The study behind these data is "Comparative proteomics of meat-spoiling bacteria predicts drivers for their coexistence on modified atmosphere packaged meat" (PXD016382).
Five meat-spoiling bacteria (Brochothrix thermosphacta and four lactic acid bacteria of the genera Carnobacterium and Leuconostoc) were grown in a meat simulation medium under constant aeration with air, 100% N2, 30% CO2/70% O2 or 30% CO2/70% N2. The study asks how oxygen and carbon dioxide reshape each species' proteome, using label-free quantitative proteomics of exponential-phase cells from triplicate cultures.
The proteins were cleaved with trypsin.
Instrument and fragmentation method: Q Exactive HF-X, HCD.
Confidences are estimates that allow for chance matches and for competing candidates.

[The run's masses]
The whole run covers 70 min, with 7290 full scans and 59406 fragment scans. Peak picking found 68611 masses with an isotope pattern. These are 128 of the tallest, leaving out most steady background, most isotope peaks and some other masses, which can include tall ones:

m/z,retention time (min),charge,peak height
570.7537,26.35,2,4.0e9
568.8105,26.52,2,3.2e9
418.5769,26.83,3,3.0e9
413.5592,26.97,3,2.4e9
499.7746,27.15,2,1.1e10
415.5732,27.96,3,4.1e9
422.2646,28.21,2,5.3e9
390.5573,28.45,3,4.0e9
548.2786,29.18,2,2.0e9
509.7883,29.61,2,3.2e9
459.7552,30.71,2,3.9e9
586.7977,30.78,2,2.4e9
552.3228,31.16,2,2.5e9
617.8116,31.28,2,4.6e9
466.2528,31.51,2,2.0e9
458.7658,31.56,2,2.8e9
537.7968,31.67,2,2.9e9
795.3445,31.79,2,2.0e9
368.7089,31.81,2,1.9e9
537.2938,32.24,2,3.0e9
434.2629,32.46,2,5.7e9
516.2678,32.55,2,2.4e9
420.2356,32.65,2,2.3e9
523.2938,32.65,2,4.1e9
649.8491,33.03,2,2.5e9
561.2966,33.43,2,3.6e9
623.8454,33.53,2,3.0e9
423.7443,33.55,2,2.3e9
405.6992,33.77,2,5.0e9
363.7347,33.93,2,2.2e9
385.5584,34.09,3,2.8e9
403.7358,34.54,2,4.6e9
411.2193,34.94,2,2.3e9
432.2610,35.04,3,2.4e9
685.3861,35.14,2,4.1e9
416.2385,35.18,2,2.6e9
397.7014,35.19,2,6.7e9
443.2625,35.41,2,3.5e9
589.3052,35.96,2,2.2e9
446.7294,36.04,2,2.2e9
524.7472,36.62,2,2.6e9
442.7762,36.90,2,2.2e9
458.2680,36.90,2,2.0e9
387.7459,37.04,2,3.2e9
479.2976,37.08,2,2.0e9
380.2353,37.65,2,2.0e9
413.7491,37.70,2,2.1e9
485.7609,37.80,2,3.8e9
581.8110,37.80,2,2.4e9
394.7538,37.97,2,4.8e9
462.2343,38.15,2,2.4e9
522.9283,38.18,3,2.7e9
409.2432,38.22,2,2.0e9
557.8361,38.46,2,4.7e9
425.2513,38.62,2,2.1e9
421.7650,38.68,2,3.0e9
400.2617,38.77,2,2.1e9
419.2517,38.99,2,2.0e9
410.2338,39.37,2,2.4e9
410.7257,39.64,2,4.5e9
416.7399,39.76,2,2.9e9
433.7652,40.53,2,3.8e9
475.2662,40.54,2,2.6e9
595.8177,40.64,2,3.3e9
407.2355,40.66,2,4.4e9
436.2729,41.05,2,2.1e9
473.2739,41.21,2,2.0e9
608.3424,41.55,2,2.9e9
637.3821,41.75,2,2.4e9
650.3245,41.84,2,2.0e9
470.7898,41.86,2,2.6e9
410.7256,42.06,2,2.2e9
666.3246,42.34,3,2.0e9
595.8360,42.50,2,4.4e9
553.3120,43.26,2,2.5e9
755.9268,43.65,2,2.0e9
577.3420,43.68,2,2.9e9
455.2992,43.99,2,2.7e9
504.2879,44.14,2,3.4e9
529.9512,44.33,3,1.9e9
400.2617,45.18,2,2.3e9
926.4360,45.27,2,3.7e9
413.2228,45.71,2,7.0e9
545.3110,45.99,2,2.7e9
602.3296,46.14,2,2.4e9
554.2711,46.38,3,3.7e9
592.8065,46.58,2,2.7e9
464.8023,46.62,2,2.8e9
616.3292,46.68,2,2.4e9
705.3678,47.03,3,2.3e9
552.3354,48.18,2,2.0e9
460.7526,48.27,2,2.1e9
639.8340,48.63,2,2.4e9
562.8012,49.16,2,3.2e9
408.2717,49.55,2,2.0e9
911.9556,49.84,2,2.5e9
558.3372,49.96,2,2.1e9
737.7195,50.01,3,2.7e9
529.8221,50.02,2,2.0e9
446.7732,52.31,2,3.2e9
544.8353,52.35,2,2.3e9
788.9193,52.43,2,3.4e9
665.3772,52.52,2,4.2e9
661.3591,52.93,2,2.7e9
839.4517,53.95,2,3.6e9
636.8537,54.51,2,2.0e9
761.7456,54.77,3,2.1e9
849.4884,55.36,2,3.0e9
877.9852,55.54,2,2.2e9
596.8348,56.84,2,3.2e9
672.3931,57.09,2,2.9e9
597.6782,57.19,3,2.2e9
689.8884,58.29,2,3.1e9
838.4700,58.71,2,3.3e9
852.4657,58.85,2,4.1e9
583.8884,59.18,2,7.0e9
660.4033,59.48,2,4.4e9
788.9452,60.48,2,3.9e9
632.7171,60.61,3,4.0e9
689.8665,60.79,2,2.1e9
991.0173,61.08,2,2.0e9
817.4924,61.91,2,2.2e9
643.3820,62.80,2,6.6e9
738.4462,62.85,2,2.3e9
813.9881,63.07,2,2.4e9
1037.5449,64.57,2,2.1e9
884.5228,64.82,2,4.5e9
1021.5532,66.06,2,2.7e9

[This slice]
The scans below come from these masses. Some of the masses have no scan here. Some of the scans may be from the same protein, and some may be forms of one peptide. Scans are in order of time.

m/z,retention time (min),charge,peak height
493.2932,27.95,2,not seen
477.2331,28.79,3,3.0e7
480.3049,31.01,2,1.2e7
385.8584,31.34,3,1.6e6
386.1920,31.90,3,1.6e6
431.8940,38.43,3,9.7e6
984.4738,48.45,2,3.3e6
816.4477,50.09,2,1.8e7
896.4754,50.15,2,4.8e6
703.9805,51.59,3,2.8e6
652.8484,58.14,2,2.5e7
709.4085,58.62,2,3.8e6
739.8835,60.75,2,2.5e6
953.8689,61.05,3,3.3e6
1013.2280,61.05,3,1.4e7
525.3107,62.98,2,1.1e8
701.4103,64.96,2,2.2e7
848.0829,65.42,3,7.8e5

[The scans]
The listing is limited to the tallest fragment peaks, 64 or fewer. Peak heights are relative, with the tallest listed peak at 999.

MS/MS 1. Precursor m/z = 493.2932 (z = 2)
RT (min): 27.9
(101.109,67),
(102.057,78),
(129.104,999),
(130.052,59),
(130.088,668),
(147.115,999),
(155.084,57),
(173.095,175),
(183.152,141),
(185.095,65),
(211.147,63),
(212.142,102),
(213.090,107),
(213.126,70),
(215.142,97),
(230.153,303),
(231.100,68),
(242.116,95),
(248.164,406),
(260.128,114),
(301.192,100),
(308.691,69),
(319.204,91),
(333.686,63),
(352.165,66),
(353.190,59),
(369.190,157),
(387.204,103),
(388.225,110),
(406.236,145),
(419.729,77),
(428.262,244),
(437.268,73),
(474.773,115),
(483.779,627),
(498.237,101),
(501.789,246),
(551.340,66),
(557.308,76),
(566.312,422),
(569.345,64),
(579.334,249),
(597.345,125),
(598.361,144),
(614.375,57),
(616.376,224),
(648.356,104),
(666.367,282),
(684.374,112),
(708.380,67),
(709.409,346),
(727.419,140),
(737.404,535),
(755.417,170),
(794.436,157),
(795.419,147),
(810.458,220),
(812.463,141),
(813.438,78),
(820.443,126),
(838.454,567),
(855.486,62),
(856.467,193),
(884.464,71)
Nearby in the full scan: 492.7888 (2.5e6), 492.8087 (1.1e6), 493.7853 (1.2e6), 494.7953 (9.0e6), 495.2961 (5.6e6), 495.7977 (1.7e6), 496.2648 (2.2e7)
Ion assignments: 101.109 [imm K] | 212.142 [b(2)-H2O] | 213.126 [b(2)-NH3] | 230.153 [b(2)] | 242.116 [internal GTT-H2O] | 260.128 [internal GTT] | 301.192 [b(3)] | 551.340 [b(5)] | 709.409 [b(7)] | 810.458 [b(8)]
ID: TKALHGTTR selected as M+1, uncertain, 45%

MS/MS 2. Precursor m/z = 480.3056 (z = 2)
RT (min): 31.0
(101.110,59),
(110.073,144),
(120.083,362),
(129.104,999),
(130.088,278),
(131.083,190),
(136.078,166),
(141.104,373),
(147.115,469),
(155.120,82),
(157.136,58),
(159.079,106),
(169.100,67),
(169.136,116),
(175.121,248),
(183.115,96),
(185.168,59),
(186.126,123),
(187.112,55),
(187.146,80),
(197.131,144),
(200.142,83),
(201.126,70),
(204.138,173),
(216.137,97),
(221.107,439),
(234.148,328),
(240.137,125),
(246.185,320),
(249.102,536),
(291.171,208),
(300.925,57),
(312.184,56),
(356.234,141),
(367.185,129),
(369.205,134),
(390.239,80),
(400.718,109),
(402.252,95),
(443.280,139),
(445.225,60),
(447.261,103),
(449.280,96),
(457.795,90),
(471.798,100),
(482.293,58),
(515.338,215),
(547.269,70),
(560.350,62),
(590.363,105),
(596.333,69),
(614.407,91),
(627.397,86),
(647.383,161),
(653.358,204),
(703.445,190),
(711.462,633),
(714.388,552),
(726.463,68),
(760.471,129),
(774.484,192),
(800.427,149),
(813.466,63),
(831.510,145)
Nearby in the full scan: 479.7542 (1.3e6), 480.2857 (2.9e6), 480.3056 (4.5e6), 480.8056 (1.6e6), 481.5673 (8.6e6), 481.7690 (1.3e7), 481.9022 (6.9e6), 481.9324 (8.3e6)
Ion assignments: 101.110 [a(1)] | 129.104 [y(1)-H2O] | 130.088 [y(1)-NH3] | 147.115 [y(1)] | 183.115 [b(2)-NH3] | 187.112 [y(4)-NH3(2+)] | 200.142 [b(2)] | 246.185 [y(2)] | 390.239 [y(4)] | 647.383 [y(6)] | 760.471 [y(7)] | 831.510 [y(8)]
ID: KALEKSGVK, probable, 90%

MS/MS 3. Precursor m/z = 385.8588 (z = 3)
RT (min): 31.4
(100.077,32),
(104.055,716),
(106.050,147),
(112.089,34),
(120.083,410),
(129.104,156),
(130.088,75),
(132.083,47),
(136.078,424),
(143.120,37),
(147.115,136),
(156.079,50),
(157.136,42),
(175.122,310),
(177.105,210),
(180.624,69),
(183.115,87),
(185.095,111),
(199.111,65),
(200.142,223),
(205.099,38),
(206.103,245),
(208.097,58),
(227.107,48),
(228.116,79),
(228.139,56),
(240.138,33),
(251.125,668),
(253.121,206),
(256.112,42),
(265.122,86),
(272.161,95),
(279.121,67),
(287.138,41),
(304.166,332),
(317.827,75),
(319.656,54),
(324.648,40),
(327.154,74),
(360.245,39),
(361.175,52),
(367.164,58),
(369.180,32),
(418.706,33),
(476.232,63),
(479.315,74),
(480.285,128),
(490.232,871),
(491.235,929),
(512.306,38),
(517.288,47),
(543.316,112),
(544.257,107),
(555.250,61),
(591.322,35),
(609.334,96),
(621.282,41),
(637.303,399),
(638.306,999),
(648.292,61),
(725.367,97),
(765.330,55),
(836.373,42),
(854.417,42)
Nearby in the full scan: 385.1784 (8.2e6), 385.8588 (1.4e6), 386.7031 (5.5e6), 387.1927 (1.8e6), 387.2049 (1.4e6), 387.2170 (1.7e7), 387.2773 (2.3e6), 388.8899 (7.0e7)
Ion assignments: 112.089 [imm R-NH3] | 120.083 [imm F] | 136.078 [imm Y] | 175.122 [y(1)] | 177.105 [a(2)] | 180.624 [y(3)(2+)] | 205.099 [b(2)] | 317.827 [y(8)(3+)] | 360.245 [y(3)] | 418.706 [y(7)-H2O(2+)] | 476.232 [y(8)(2+)] | 725.367 [y(6)] | 854.417 [y(7)]
ID: GFPESYDGKR, uncertain, 50%

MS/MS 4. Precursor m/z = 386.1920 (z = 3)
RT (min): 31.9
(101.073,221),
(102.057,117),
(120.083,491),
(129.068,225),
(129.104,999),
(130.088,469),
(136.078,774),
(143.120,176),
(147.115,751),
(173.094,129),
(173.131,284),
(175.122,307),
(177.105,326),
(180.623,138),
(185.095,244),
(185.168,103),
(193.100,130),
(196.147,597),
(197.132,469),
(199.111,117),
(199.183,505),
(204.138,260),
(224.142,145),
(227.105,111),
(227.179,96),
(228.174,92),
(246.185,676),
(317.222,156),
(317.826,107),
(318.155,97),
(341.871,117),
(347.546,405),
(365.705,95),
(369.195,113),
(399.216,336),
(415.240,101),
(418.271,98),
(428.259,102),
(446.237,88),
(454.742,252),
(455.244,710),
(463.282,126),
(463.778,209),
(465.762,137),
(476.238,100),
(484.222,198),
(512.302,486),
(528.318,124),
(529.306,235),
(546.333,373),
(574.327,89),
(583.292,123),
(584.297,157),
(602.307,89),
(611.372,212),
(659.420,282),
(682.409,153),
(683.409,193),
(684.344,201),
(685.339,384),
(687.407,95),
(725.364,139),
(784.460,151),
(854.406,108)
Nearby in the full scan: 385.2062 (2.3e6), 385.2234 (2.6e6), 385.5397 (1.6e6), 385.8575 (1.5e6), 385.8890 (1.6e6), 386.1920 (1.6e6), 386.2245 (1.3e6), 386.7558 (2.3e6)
Ion assignments: 102.057 [imm E] | 120.083 [imm F] | 136.078 [imm Y] | 175.122 [y(1)] | 177.105 [a(2)] | 180.623 [y(3)(2+)] | 317.826 [y(8)(3+)] | 476.238 [y(8)(2+)] | 725.364 [y(6)] | 854.406 [y(7)]
ID: GFPESYDGKR selected as M+1, favoured, 65%

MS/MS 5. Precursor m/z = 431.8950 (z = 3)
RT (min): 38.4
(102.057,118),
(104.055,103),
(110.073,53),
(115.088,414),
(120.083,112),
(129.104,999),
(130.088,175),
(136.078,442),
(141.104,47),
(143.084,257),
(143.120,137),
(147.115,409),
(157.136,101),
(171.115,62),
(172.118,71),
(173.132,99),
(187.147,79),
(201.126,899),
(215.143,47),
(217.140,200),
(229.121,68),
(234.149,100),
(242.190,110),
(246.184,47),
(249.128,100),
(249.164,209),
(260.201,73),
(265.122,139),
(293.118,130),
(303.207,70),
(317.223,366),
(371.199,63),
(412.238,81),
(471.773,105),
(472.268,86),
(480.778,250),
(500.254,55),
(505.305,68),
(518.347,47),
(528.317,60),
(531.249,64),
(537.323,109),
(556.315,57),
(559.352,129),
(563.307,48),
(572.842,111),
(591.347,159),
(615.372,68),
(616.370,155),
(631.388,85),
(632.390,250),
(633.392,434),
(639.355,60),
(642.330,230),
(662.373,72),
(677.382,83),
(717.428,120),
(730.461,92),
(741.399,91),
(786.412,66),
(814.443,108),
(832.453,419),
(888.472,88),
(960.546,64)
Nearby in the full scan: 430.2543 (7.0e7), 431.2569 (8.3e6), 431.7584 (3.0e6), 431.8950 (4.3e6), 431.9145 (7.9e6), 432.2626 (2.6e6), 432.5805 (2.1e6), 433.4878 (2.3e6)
Ion assignments: 102.057 [imm E] | 110.073 [imm H] | 120.083 [imm F] | 129.104 [y(1)-H2O] | 130.088 [y(1)-NH3] | 136.078 [imm Y] | 147.115 [y(1)] | 249.164 [a(2)] | 371.199 [y(6)(2+)] | 412.238 [y(3)] | 500.254 [y(8)-H2O(2+)] | 642.330 [y(5)] | 741.399 [y(6)] | 888.472 [y(7)]
ID: LYEFVTEHQK, secure, 99%

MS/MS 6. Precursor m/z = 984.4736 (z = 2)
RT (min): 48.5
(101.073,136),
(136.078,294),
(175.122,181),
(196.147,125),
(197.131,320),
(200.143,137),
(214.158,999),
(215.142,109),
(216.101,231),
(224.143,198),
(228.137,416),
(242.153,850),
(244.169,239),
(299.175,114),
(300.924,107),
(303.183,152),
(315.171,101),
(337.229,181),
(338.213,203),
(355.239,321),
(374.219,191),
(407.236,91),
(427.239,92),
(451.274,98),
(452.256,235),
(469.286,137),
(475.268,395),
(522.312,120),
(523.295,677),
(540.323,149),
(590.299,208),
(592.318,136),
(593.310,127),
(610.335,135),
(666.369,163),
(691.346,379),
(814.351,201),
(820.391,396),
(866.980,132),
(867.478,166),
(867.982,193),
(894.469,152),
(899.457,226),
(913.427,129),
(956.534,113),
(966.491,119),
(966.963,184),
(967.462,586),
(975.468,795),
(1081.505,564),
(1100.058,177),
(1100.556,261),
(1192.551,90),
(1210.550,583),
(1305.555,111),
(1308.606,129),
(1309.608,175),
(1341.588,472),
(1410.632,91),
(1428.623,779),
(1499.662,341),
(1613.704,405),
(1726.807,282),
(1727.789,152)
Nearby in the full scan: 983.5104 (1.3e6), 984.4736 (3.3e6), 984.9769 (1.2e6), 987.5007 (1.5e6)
Ion assignments: 101.073 [a(1)] | 175.122 [y(1)] | 200.143 [internal LN-CO] | 214.158 [a(2)] | 224.143 [b(2)-H2O] | 228.137 [internal LN] | 242.153 [b(2)] | 299.175 [internal LNA] | 303.183 [y(2)] | 337.229 [b(3)-H2O] | 338.213 [b(3)-NH3] | 355.239 [b(3)] | 374.219 [y(3)] | 451.274 [b(4)-H2O] | 452.256 [b(4)-NH3] | 469.286 [b(4)] | 475.268 [y(4)] | 522.312 [b(5)-H2O] | 523.295 [b(5)-NH3] | 540.323 [b(5)] | 590.299 [y(5)] | 691.346 [y(6)] | 820.391 [y(7)] | 967.462 [y(8)] | 975.468 [p-H2O(2+)] | 1081.505 [y(9)] | 1192.551 [y(10)-H2O] | 1210.550 [y(10)] | 1341.588 [y(11)] | 1428.623 [y(12)] | 1499.662 [y(13)] | 1613.704 [y(14)] | 1726.807 [y(15)]
ID: QILNASMENFETDTAQR, secure, 99%

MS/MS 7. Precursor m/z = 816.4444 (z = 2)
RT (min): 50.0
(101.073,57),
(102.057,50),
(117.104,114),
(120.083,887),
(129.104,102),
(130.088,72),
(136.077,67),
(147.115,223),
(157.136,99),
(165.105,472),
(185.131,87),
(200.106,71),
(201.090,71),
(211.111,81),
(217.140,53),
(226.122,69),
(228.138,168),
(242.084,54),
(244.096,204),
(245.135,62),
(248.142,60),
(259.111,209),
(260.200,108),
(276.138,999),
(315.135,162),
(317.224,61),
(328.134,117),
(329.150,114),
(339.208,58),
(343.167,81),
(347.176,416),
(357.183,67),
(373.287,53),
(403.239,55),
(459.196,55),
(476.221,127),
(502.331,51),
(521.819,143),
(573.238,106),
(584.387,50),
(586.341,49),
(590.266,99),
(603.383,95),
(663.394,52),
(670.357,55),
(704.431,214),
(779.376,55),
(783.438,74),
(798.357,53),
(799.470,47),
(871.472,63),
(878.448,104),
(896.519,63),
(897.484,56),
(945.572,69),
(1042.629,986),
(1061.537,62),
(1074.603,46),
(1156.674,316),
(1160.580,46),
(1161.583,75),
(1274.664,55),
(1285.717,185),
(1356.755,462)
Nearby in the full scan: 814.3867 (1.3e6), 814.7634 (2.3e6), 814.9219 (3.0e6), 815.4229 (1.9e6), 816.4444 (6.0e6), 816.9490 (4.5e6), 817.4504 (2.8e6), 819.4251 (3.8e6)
Ion assignments: 101.073 [imm Q] | 102.057 [imm E] | 120.083 [imm F] | 129.104 [y(1)-H2O] | 130.088 [y(1)-NH3] | 147.115 [y(1)] | 200.106 [internal QA] | 201.090 [internal AE] | 226.122 [internal PQ] | 244.096 [internal EN] | 248.142 [a(2)] | 259.111 [b(2)-NH3] | 260.200 [y(2)] | 276.138 [b(2)] | 315.135 [internal AEN] | 329.150 [internal QAE] | 339.208 [internal PQL] | 347.176 [b(3)] | 373.287 [y(3)] | 459.196 [b(4)-NH3] | 476.221 [b(4)] | 502.331 [y(4)] | 521.819 [y(9)(2+)] | 573.238 [b(5)-NH3] | 590.266 [b(5)] | 603.383 [y(5)] | 704.431 [y(6)] | 798.357 [b(7)-NH3] | 945.572 [y(8)] | 1042.629 [y(9)] | 1156.674 [y(10)] | 1285.717 [y(11)] | 1356.755 [y(12)]
ID: FQAENPQLTTELIK, secure, 99%

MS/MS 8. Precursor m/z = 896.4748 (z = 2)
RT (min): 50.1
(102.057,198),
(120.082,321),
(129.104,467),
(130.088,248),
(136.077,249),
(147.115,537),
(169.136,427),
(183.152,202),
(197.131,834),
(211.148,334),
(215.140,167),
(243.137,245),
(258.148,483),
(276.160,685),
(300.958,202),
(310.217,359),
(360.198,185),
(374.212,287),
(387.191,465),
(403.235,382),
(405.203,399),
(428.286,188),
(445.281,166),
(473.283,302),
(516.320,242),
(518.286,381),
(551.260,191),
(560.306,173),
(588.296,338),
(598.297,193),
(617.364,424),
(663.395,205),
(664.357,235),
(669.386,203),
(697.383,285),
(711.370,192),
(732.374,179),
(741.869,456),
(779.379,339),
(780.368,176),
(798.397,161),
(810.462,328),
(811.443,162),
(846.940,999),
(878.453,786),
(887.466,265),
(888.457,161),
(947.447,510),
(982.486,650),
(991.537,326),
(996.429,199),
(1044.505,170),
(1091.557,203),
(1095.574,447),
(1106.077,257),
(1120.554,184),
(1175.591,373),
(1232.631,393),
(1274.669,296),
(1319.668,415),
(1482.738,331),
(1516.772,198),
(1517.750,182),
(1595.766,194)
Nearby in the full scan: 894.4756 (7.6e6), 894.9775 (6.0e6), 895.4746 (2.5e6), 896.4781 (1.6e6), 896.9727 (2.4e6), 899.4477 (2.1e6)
Ion assignments: 102.057 [imm E] | 129.104 [y(1)-H2O] | 130.088 [y(1)-NH3] | 136.077 [imm Y] | 147.115 [y(1)] | 169.136 [a(2)] | 183.152 [internal PI-CO] | 197.131 [b(2)] | 211.148 [internal PI] | 215.140 [internal LE-CO] | 243.137 [internal LE] | 258.148 [y(2)-H2O] | 276.160 [y(2)] | 310.217 [b(3)] | 374.212 [internal PIY] | 387.191 [y(3)-H2O] | 405.203 [y(3)] | 473.283 [b(4)] | 518.286 [y(4)] | 588.296 [b(10)(2+)] | 617.364 [y(5)] | 669.386 [a(6)] | 697.383 [b(6)] | 741.869 [y(12)(2+)] | 810.462 [b(7)] | 846.940 [y(14)(2+)] | 887.466 [p-H2O(2+)] | 982.486 [y(8)] | 1095.574 [y(9)] | 1175.591 [b(10)] | 1232.631 [y(10)] | 1274.669 [b(11)] | 1319.668 [y(11)] | 1482.738 [y(12)] | 1516.772 [b(13)]
ID: VPIYSHLSYDVLEEK, secure, 99%

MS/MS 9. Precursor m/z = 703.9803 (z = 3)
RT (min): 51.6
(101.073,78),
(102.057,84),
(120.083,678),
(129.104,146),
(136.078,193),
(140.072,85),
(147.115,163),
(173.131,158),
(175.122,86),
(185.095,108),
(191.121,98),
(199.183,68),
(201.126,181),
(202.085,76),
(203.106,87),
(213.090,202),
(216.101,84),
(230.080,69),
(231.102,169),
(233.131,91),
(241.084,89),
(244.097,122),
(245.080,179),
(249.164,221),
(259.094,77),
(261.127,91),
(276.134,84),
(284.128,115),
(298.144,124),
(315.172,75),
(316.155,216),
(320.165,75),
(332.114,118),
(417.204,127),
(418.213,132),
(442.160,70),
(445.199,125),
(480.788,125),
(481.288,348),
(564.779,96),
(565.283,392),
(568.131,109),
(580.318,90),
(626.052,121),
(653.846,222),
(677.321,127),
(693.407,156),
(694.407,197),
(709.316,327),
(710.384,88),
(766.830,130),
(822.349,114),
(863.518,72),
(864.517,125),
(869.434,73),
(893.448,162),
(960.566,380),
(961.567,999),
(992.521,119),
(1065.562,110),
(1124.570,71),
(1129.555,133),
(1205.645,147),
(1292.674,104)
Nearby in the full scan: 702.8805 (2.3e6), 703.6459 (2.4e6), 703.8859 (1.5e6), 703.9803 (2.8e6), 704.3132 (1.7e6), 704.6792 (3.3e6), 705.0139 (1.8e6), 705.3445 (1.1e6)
Ion assignments: 102.057 [a(1)] | 120.083 [imm F] | 136.078 [imm Y] | 147.115 [y(1)] | 203.106 [a(2)] | 213.090 [b(2)-H2O] | 231.102 [b(2)] | 284.128 [b(3)-H2O] | 709.316 [y(11)(2+)] | 766.830 [y(12)(2+)] | 822.349 [y(13)-NH3(2+)]
ID: ETAFQDPESYFHM[Oxidation]YAEK selected as M+1, outside chance, 35%

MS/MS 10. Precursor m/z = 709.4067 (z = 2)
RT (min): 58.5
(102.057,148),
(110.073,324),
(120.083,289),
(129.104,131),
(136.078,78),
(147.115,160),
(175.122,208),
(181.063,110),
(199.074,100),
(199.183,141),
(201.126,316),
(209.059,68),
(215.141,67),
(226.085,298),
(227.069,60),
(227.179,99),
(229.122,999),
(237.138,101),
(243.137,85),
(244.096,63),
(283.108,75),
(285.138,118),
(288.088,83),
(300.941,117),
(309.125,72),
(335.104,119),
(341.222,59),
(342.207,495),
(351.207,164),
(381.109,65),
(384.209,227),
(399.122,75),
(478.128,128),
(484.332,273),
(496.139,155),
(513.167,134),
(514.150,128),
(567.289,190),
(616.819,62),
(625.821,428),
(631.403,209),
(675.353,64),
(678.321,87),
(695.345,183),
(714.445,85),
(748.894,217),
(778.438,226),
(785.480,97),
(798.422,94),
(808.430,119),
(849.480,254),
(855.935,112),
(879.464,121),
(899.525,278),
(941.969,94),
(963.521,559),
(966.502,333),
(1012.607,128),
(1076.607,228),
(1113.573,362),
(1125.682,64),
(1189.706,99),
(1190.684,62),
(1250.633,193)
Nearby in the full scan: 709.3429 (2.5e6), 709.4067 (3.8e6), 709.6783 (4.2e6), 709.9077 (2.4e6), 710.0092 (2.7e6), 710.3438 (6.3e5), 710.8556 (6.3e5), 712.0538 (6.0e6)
Ion assignments: 102.057 [imm E] | 120.083 [imm F] | 175.122 [y(1)] | 201.126 [a(2)] | 229.122 [b(2)] | 341.222 [internal LLN] | 342.207 [b(3)] | 484.332 [y(4)] | 631.403 [y(5)] | 778.438 [y(6)] | 785.480 [y(7)-CH4SO] | 849.480 [y(7)] | 899.525 [y(8)-CH4SO] | 963.521 [y(8)] | 1012.607 [y(9)-CH4SO] | 1076.607 [y(9)]
ID: VELLNAM[Oxidation]FPLVR, secure, 99%
Another precursor seems to contribute: ENGDDVFVHFSAIQSEGFK (3+), giving 147.115 [y(1)] | 244.096 [b(2)] | 351.207 [y(3)] | 567.289 [y(5)] | 695.345 [y(6)] | 808.430 [y(7)] | 879.464 [y(8)] | 966.502 [y(9)] | 1113.573 [y(10)] | 1250.633 [y(11)]

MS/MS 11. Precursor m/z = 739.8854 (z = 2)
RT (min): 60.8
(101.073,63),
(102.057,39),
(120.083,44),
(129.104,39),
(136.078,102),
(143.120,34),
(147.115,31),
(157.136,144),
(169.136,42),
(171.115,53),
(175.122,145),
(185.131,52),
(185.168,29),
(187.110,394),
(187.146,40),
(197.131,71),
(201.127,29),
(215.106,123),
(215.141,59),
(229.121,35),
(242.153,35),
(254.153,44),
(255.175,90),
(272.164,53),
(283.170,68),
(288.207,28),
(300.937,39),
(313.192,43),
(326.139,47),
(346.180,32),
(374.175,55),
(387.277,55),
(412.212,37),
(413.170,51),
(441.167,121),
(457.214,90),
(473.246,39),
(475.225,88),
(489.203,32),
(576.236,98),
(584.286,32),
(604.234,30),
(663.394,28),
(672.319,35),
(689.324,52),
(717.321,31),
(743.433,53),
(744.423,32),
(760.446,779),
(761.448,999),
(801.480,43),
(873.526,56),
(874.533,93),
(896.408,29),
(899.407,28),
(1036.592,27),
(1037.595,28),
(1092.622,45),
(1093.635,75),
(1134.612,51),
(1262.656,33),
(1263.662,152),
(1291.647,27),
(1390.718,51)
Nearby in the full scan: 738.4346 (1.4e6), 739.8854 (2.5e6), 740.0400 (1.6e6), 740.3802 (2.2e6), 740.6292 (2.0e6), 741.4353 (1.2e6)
Ion assignments: no assignments
ID: no confident match

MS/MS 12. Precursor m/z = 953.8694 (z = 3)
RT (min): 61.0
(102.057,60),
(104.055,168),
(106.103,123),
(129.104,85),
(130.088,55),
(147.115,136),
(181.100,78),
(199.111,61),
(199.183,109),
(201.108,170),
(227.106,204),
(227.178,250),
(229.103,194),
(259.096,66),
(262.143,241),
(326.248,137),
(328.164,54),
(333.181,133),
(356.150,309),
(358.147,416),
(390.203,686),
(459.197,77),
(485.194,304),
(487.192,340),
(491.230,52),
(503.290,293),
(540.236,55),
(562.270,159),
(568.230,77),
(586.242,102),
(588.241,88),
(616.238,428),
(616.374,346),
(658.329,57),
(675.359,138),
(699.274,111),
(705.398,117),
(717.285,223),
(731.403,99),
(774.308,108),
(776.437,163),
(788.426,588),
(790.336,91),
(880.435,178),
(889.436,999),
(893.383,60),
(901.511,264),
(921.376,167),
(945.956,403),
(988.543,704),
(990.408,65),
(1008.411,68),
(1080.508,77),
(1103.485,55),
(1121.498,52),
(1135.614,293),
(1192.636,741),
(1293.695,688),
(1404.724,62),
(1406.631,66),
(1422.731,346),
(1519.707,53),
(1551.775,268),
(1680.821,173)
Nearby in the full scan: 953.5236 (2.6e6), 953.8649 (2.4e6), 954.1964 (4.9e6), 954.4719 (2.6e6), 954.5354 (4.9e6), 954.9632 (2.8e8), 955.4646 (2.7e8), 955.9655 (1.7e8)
Ion assignments: 102.057 [imm E] | 104.055 [imm M] | 199.183 [a(2)] | 227.178 [b(2)] | 326.248 [b(3)] | 705.398 [y(6)] | 776.437 [y(7)] | 1404.724 [y(13)-H2O] | 1551.775 [y(14)]
ID: LLVLENGVIIKDESLDSMLATTQTVR selected as M+1, outside chance, 35% / LLVLEN[Deamidated]GVIIKDESLDSMLATTQTVR, outside chance, 30%

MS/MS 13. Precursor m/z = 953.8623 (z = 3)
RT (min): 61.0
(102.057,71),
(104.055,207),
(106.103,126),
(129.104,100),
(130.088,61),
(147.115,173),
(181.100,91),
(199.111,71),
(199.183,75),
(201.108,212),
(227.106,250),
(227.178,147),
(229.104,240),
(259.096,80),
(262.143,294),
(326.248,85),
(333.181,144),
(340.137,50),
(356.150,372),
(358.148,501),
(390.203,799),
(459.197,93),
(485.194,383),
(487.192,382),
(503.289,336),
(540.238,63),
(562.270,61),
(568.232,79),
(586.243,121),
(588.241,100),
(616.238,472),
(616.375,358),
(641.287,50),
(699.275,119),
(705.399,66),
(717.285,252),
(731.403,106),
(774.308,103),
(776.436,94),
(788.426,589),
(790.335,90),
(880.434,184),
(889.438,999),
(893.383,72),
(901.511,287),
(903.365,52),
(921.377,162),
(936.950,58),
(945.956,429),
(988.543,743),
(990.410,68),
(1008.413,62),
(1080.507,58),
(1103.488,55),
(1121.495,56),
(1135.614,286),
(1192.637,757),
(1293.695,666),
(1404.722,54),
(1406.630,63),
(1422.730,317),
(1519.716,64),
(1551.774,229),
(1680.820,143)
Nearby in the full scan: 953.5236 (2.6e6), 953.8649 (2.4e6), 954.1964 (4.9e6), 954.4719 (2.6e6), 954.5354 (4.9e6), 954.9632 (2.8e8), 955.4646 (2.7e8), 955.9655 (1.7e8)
Ion assignments: 102.057 [imm E] | 104.055 [imm M] | 199.183 [a(2)] | 227.178 [b(2)] | 326.248 [b(3)] | 705.399 [y(6)] | 776.436 [y(7)] | 889.438 [y(16)-NH3(2+)] | 1293.695 [b(24)(2+)] | 1404.722 [y(13)-H2O] | 1422.730 [y(13)] | 1551.774 [y(14)]
ID: LLVLEN[Deamidated]GVIIKDESLDSMLATTQTVR, uncertain, 50%

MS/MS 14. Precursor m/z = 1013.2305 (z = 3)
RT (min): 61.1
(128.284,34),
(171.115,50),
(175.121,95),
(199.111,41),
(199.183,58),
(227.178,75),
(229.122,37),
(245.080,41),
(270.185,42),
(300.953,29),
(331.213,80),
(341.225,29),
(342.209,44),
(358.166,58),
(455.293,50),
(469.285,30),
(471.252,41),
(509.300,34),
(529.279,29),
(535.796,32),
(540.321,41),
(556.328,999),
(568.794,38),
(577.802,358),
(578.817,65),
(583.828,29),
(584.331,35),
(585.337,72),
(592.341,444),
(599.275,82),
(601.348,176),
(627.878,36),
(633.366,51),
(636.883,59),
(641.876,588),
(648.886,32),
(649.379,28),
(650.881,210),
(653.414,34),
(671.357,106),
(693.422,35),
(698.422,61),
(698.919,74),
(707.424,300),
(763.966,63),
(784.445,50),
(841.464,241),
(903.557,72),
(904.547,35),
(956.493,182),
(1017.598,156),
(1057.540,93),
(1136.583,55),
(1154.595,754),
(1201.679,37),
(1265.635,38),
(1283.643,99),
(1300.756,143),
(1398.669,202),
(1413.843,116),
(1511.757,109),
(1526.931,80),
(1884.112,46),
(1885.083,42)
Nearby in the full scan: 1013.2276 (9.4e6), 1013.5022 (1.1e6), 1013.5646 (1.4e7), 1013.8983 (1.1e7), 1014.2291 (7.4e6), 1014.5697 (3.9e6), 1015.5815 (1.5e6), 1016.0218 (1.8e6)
Ion assignments: 171.115 [b(2)] | 175.121 [y(1)] | 199.111 [internal PT] | 199.183 [internal IL-CO] | 227.178 [internal IL] | 229.122 [internal LD] | 245.080 [internal DE] | 270.185 [b(3)] | 331.213 [y(3)] | 341.225 [b(4)] | 342.209 [internal ILD] | 358.166 [internal LDE] | 455.293 [internal LILD] | 469.285 [b(5)] | 471.252 [internal ILDE] | 509.300 [b(10)(2+)] | 529.279 [y(10)(2+)] | 540.321 [b(6)] | 556.328 [y(5)] | 568.794 [y(11)-H2O(2+)] | 577.802 [y(11)(2+)] | 592.341 [b(12)-H2O(2+)] | 599.275 [internal PTN[Deamidated]GLD] | 601.348 [b(12)(2+)] | 641.876 [b(13)-H2O(2+)] | 650.881 [b(13)(2+)] | 671.357 [y(6)] | 698.422 [b(14)-H2O(2+)] | 698.919 [b(14)-H2O(2+) 13C] | 707.424 [b(14)(2+)] | 763.966 [b(15)(2+)] | 784.445 [y(7)] | 841.464 [y(8)] | 903.557 [b(9)] | 956.493 [y(9)] | 1017.598 [b(10)] | 1057.540 [y(10)] | 1154.595 [y(11)] | 1201.679 [b(12)] | 1265.635 [y(12)-H2O] | 1283.643 [y(12)] | 1300.756 [b(13)] | 1398.669 [y(13)] | 1413.843 [b(14)] | 1511.757 [y(14)] | 1526.931 [b(15)]
ID: LGVAQAILHNPSVLILDEPTN[Deamidated]GLDPQGVR, secure, 99%

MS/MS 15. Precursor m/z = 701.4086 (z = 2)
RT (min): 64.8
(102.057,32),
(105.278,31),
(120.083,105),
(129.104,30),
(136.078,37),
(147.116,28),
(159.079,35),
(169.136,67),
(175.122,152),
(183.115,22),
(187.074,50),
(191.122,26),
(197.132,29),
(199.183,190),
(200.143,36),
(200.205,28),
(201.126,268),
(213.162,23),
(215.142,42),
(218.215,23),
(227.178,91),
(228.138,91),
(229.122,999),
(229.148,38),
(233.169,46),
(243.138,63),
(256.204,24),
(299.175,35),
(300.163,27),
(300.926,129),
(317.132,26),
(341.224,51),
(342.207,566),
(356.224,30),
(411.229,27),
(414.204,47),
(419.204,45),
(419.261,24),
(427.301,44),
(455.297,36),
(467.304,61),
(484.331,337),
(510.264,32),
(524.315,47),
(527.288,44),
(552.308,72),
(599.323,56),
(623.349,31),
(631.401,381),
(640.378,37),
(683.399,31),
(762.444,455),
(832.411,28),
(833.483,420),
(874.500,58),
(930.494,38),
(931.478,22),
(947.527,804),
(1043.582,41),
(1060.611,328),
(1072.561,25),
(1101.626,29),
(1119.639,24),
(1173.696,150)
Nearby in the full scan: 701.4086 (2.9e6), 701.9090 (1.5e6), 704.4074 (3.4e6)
Compared with scan 10, the neutral mass is about 16.00 Da lighter. Recurring here: scan 10's b(2), b(3), y(1), y(4) and y(5). Shifted by that mass: scan 10's y(6) to 762.444, y(7) to 833.483, y(8) to 947.527, y(9) to 1060.611.
Ion assignments: 102.057 [imm E] | 120.083 [imm F] | 175.122 [y(1)] | 199.183 [internal LL-CO] | 200.143 [internal LN-CO] | 201.126 [a(2)] | 213.162 [internal LV] | 215.142 [internal EL-CO] | 227.178 [internal LL] | 228.138 [internal LN] | 229.122 [b(2)] | 243.138 [internal EL] | 299.175 [internal LNA] | 317.132 [internal NAM] | 341.224 [internal LLN] | 342.207 [b(3)] | 356.224 [internal ELL] | 455.297 [b(4)] | 467.304 [y(4)-NH3] | 484.331 [y(4)] | 552.308 [b(5)-NH3] | 623.349 [b(6)-NH3] | 631.401 [y(5)] | 640.378 [b(6)] | 762.444 [y(6)] | 833.483 [y(7)] | 930.494 [y(8)-NH3] | 947.527 [y(8)] | 1043.582 [y(9)-NH3] | 1060.611 [y(9)] | 1173.696 [y(10)]
ID: VELLNAMFPLVR, secure, 99%

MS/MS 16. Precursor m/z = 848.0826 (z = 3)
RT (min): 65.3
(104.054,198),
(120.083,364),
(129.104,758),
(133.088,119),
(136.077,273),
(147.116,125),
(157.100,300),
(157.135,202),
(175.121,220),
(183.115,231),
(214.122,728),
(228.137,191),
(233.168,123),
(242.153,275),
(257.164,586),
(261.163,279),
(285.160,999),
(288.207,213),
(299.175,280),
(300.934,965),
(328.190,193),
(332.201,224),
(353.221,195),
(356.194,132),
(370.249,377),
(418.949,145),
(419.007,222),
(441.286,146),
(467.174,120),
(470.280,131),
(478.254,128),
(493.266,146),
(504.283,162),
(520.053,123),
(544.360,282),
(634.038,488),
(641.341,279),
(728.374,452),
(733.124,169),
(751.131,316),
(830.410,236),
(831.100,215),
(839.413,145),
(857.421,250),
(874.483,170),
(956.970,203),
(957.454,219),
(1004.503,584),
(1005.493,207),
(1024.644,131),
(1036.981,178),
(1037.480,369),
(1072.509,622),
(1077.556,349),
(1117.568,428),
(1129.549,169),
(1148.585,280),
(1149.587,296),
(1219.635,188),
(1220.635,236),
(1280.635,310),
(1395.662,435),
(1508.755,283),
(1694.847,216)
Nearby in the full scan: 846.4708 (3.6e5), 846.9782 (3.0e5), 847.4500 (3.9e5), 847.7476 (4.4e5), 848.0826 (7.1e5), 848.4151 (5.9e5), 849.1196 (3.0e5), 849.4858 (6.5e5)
Ion assignments: 104.054 [imm M] | 120.083 [imm F] | 129.104 [a(2)] | 136.077 [imm Y] | 157.100 [b(2)] | 175.121 [y(1)] | 214.122 [b(3)] | 228.137 [internal VGA] | 242.153 [internal GAI] | 257.164 [a(4)] | 285.160 [b(4)] | 288.207 [y(2)] | 504.283 [y(4)] | 641.341 [y(5)] | 728.374 [y(6)] | 839.413 [y(7)-H2O] | 857.421 [y(7)] | 956.970 [y(15)(2+)] | 1004.503 [y(8)] | 1036.981 [y(16)(2+)] | 1037.480 [y(16)(2+) 13C] | 1072.509 [y(17)(2+)] | 1117.568 [y(9)] | 1280.635 [y(10)] | 1395.662 [y(11)] | 1508.755 [y(12)] | 1694.847 [y(13)]
ID: GVGAIAC[Carbamidomethyl]SMWLDYLFESHSELR selected as M+1, secure, 99%

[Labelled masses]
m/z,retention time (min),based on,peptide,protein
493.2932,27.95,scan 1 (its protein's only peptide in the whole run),TKALHGTTR selected as M+1 (only a guess),"rplF, if the peptide is right (rests on one peptide)"
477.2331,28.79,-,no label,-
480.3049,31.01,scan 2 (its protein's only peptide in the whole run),KALEKSGVK,ABC transporter substrate-binding protein (A0A7Z8CX31) (rests on one peptide)
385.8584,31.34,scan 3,GFPESYDGKR (uncertain),"coaA, if the peptide is right"
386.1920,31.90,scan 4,GFPESYDGKR selected as M+1 (uncertain),"coaA, if the peptide is right"
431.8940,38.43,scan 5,LYEFVTEHQK,Primosomal protein DnaI (A0A1D2JZY9)
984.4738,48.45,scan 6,QILNASMENFETDTAQR,Primosomal protein DnaI (A0A1D2JZY9)
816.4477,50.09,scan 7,FQAENPQLTTELIK,Primosomal protein DnaI (A0A1D2JZY9)
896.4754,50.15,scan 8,VPIYSHLSYDVLEEK,coaA
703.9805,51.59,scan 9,ETAFQDPESYFHM[Oxidation]YAEK selected as M+1 (only a guess),"coaA, if the peptide is right"
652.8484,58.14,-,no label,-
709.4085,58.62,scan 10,VELLNAM[Oxidation]FPLVR,Primosomal protein DnaI (A0A1D2JZY9)
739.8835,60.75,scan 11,no label,-
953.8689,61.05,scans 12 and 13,LLVLEN[Deamidated]GVIIKDESLDSMLATTQTVR (uncertain),"yhcH, if the peptide is right"
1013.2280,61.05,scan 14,LGVAQAILHNPSVLILDEPTN[Deamidated]GLDPQGVR,yhcH
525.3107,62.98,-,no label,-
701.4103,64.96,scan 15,VELLNAMFPLVR,Primosomal protein DnaI (A0A1D2JZY9)
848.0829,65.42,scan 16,GVGAIAC[Carbamidomethyl]SMWLDYLFESHSELR selected as M+1,N-acetyltransferase (A0A1D2KW54)

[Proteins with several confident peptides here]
- Scans 5, 6, 7, 10 and 15: 4 peptides of Primosomal protein DnaI (CNY62_08840, A0A1D2JZY9). These scans cover residues 38-51, 57-66 and 120-148 of its 307 residues.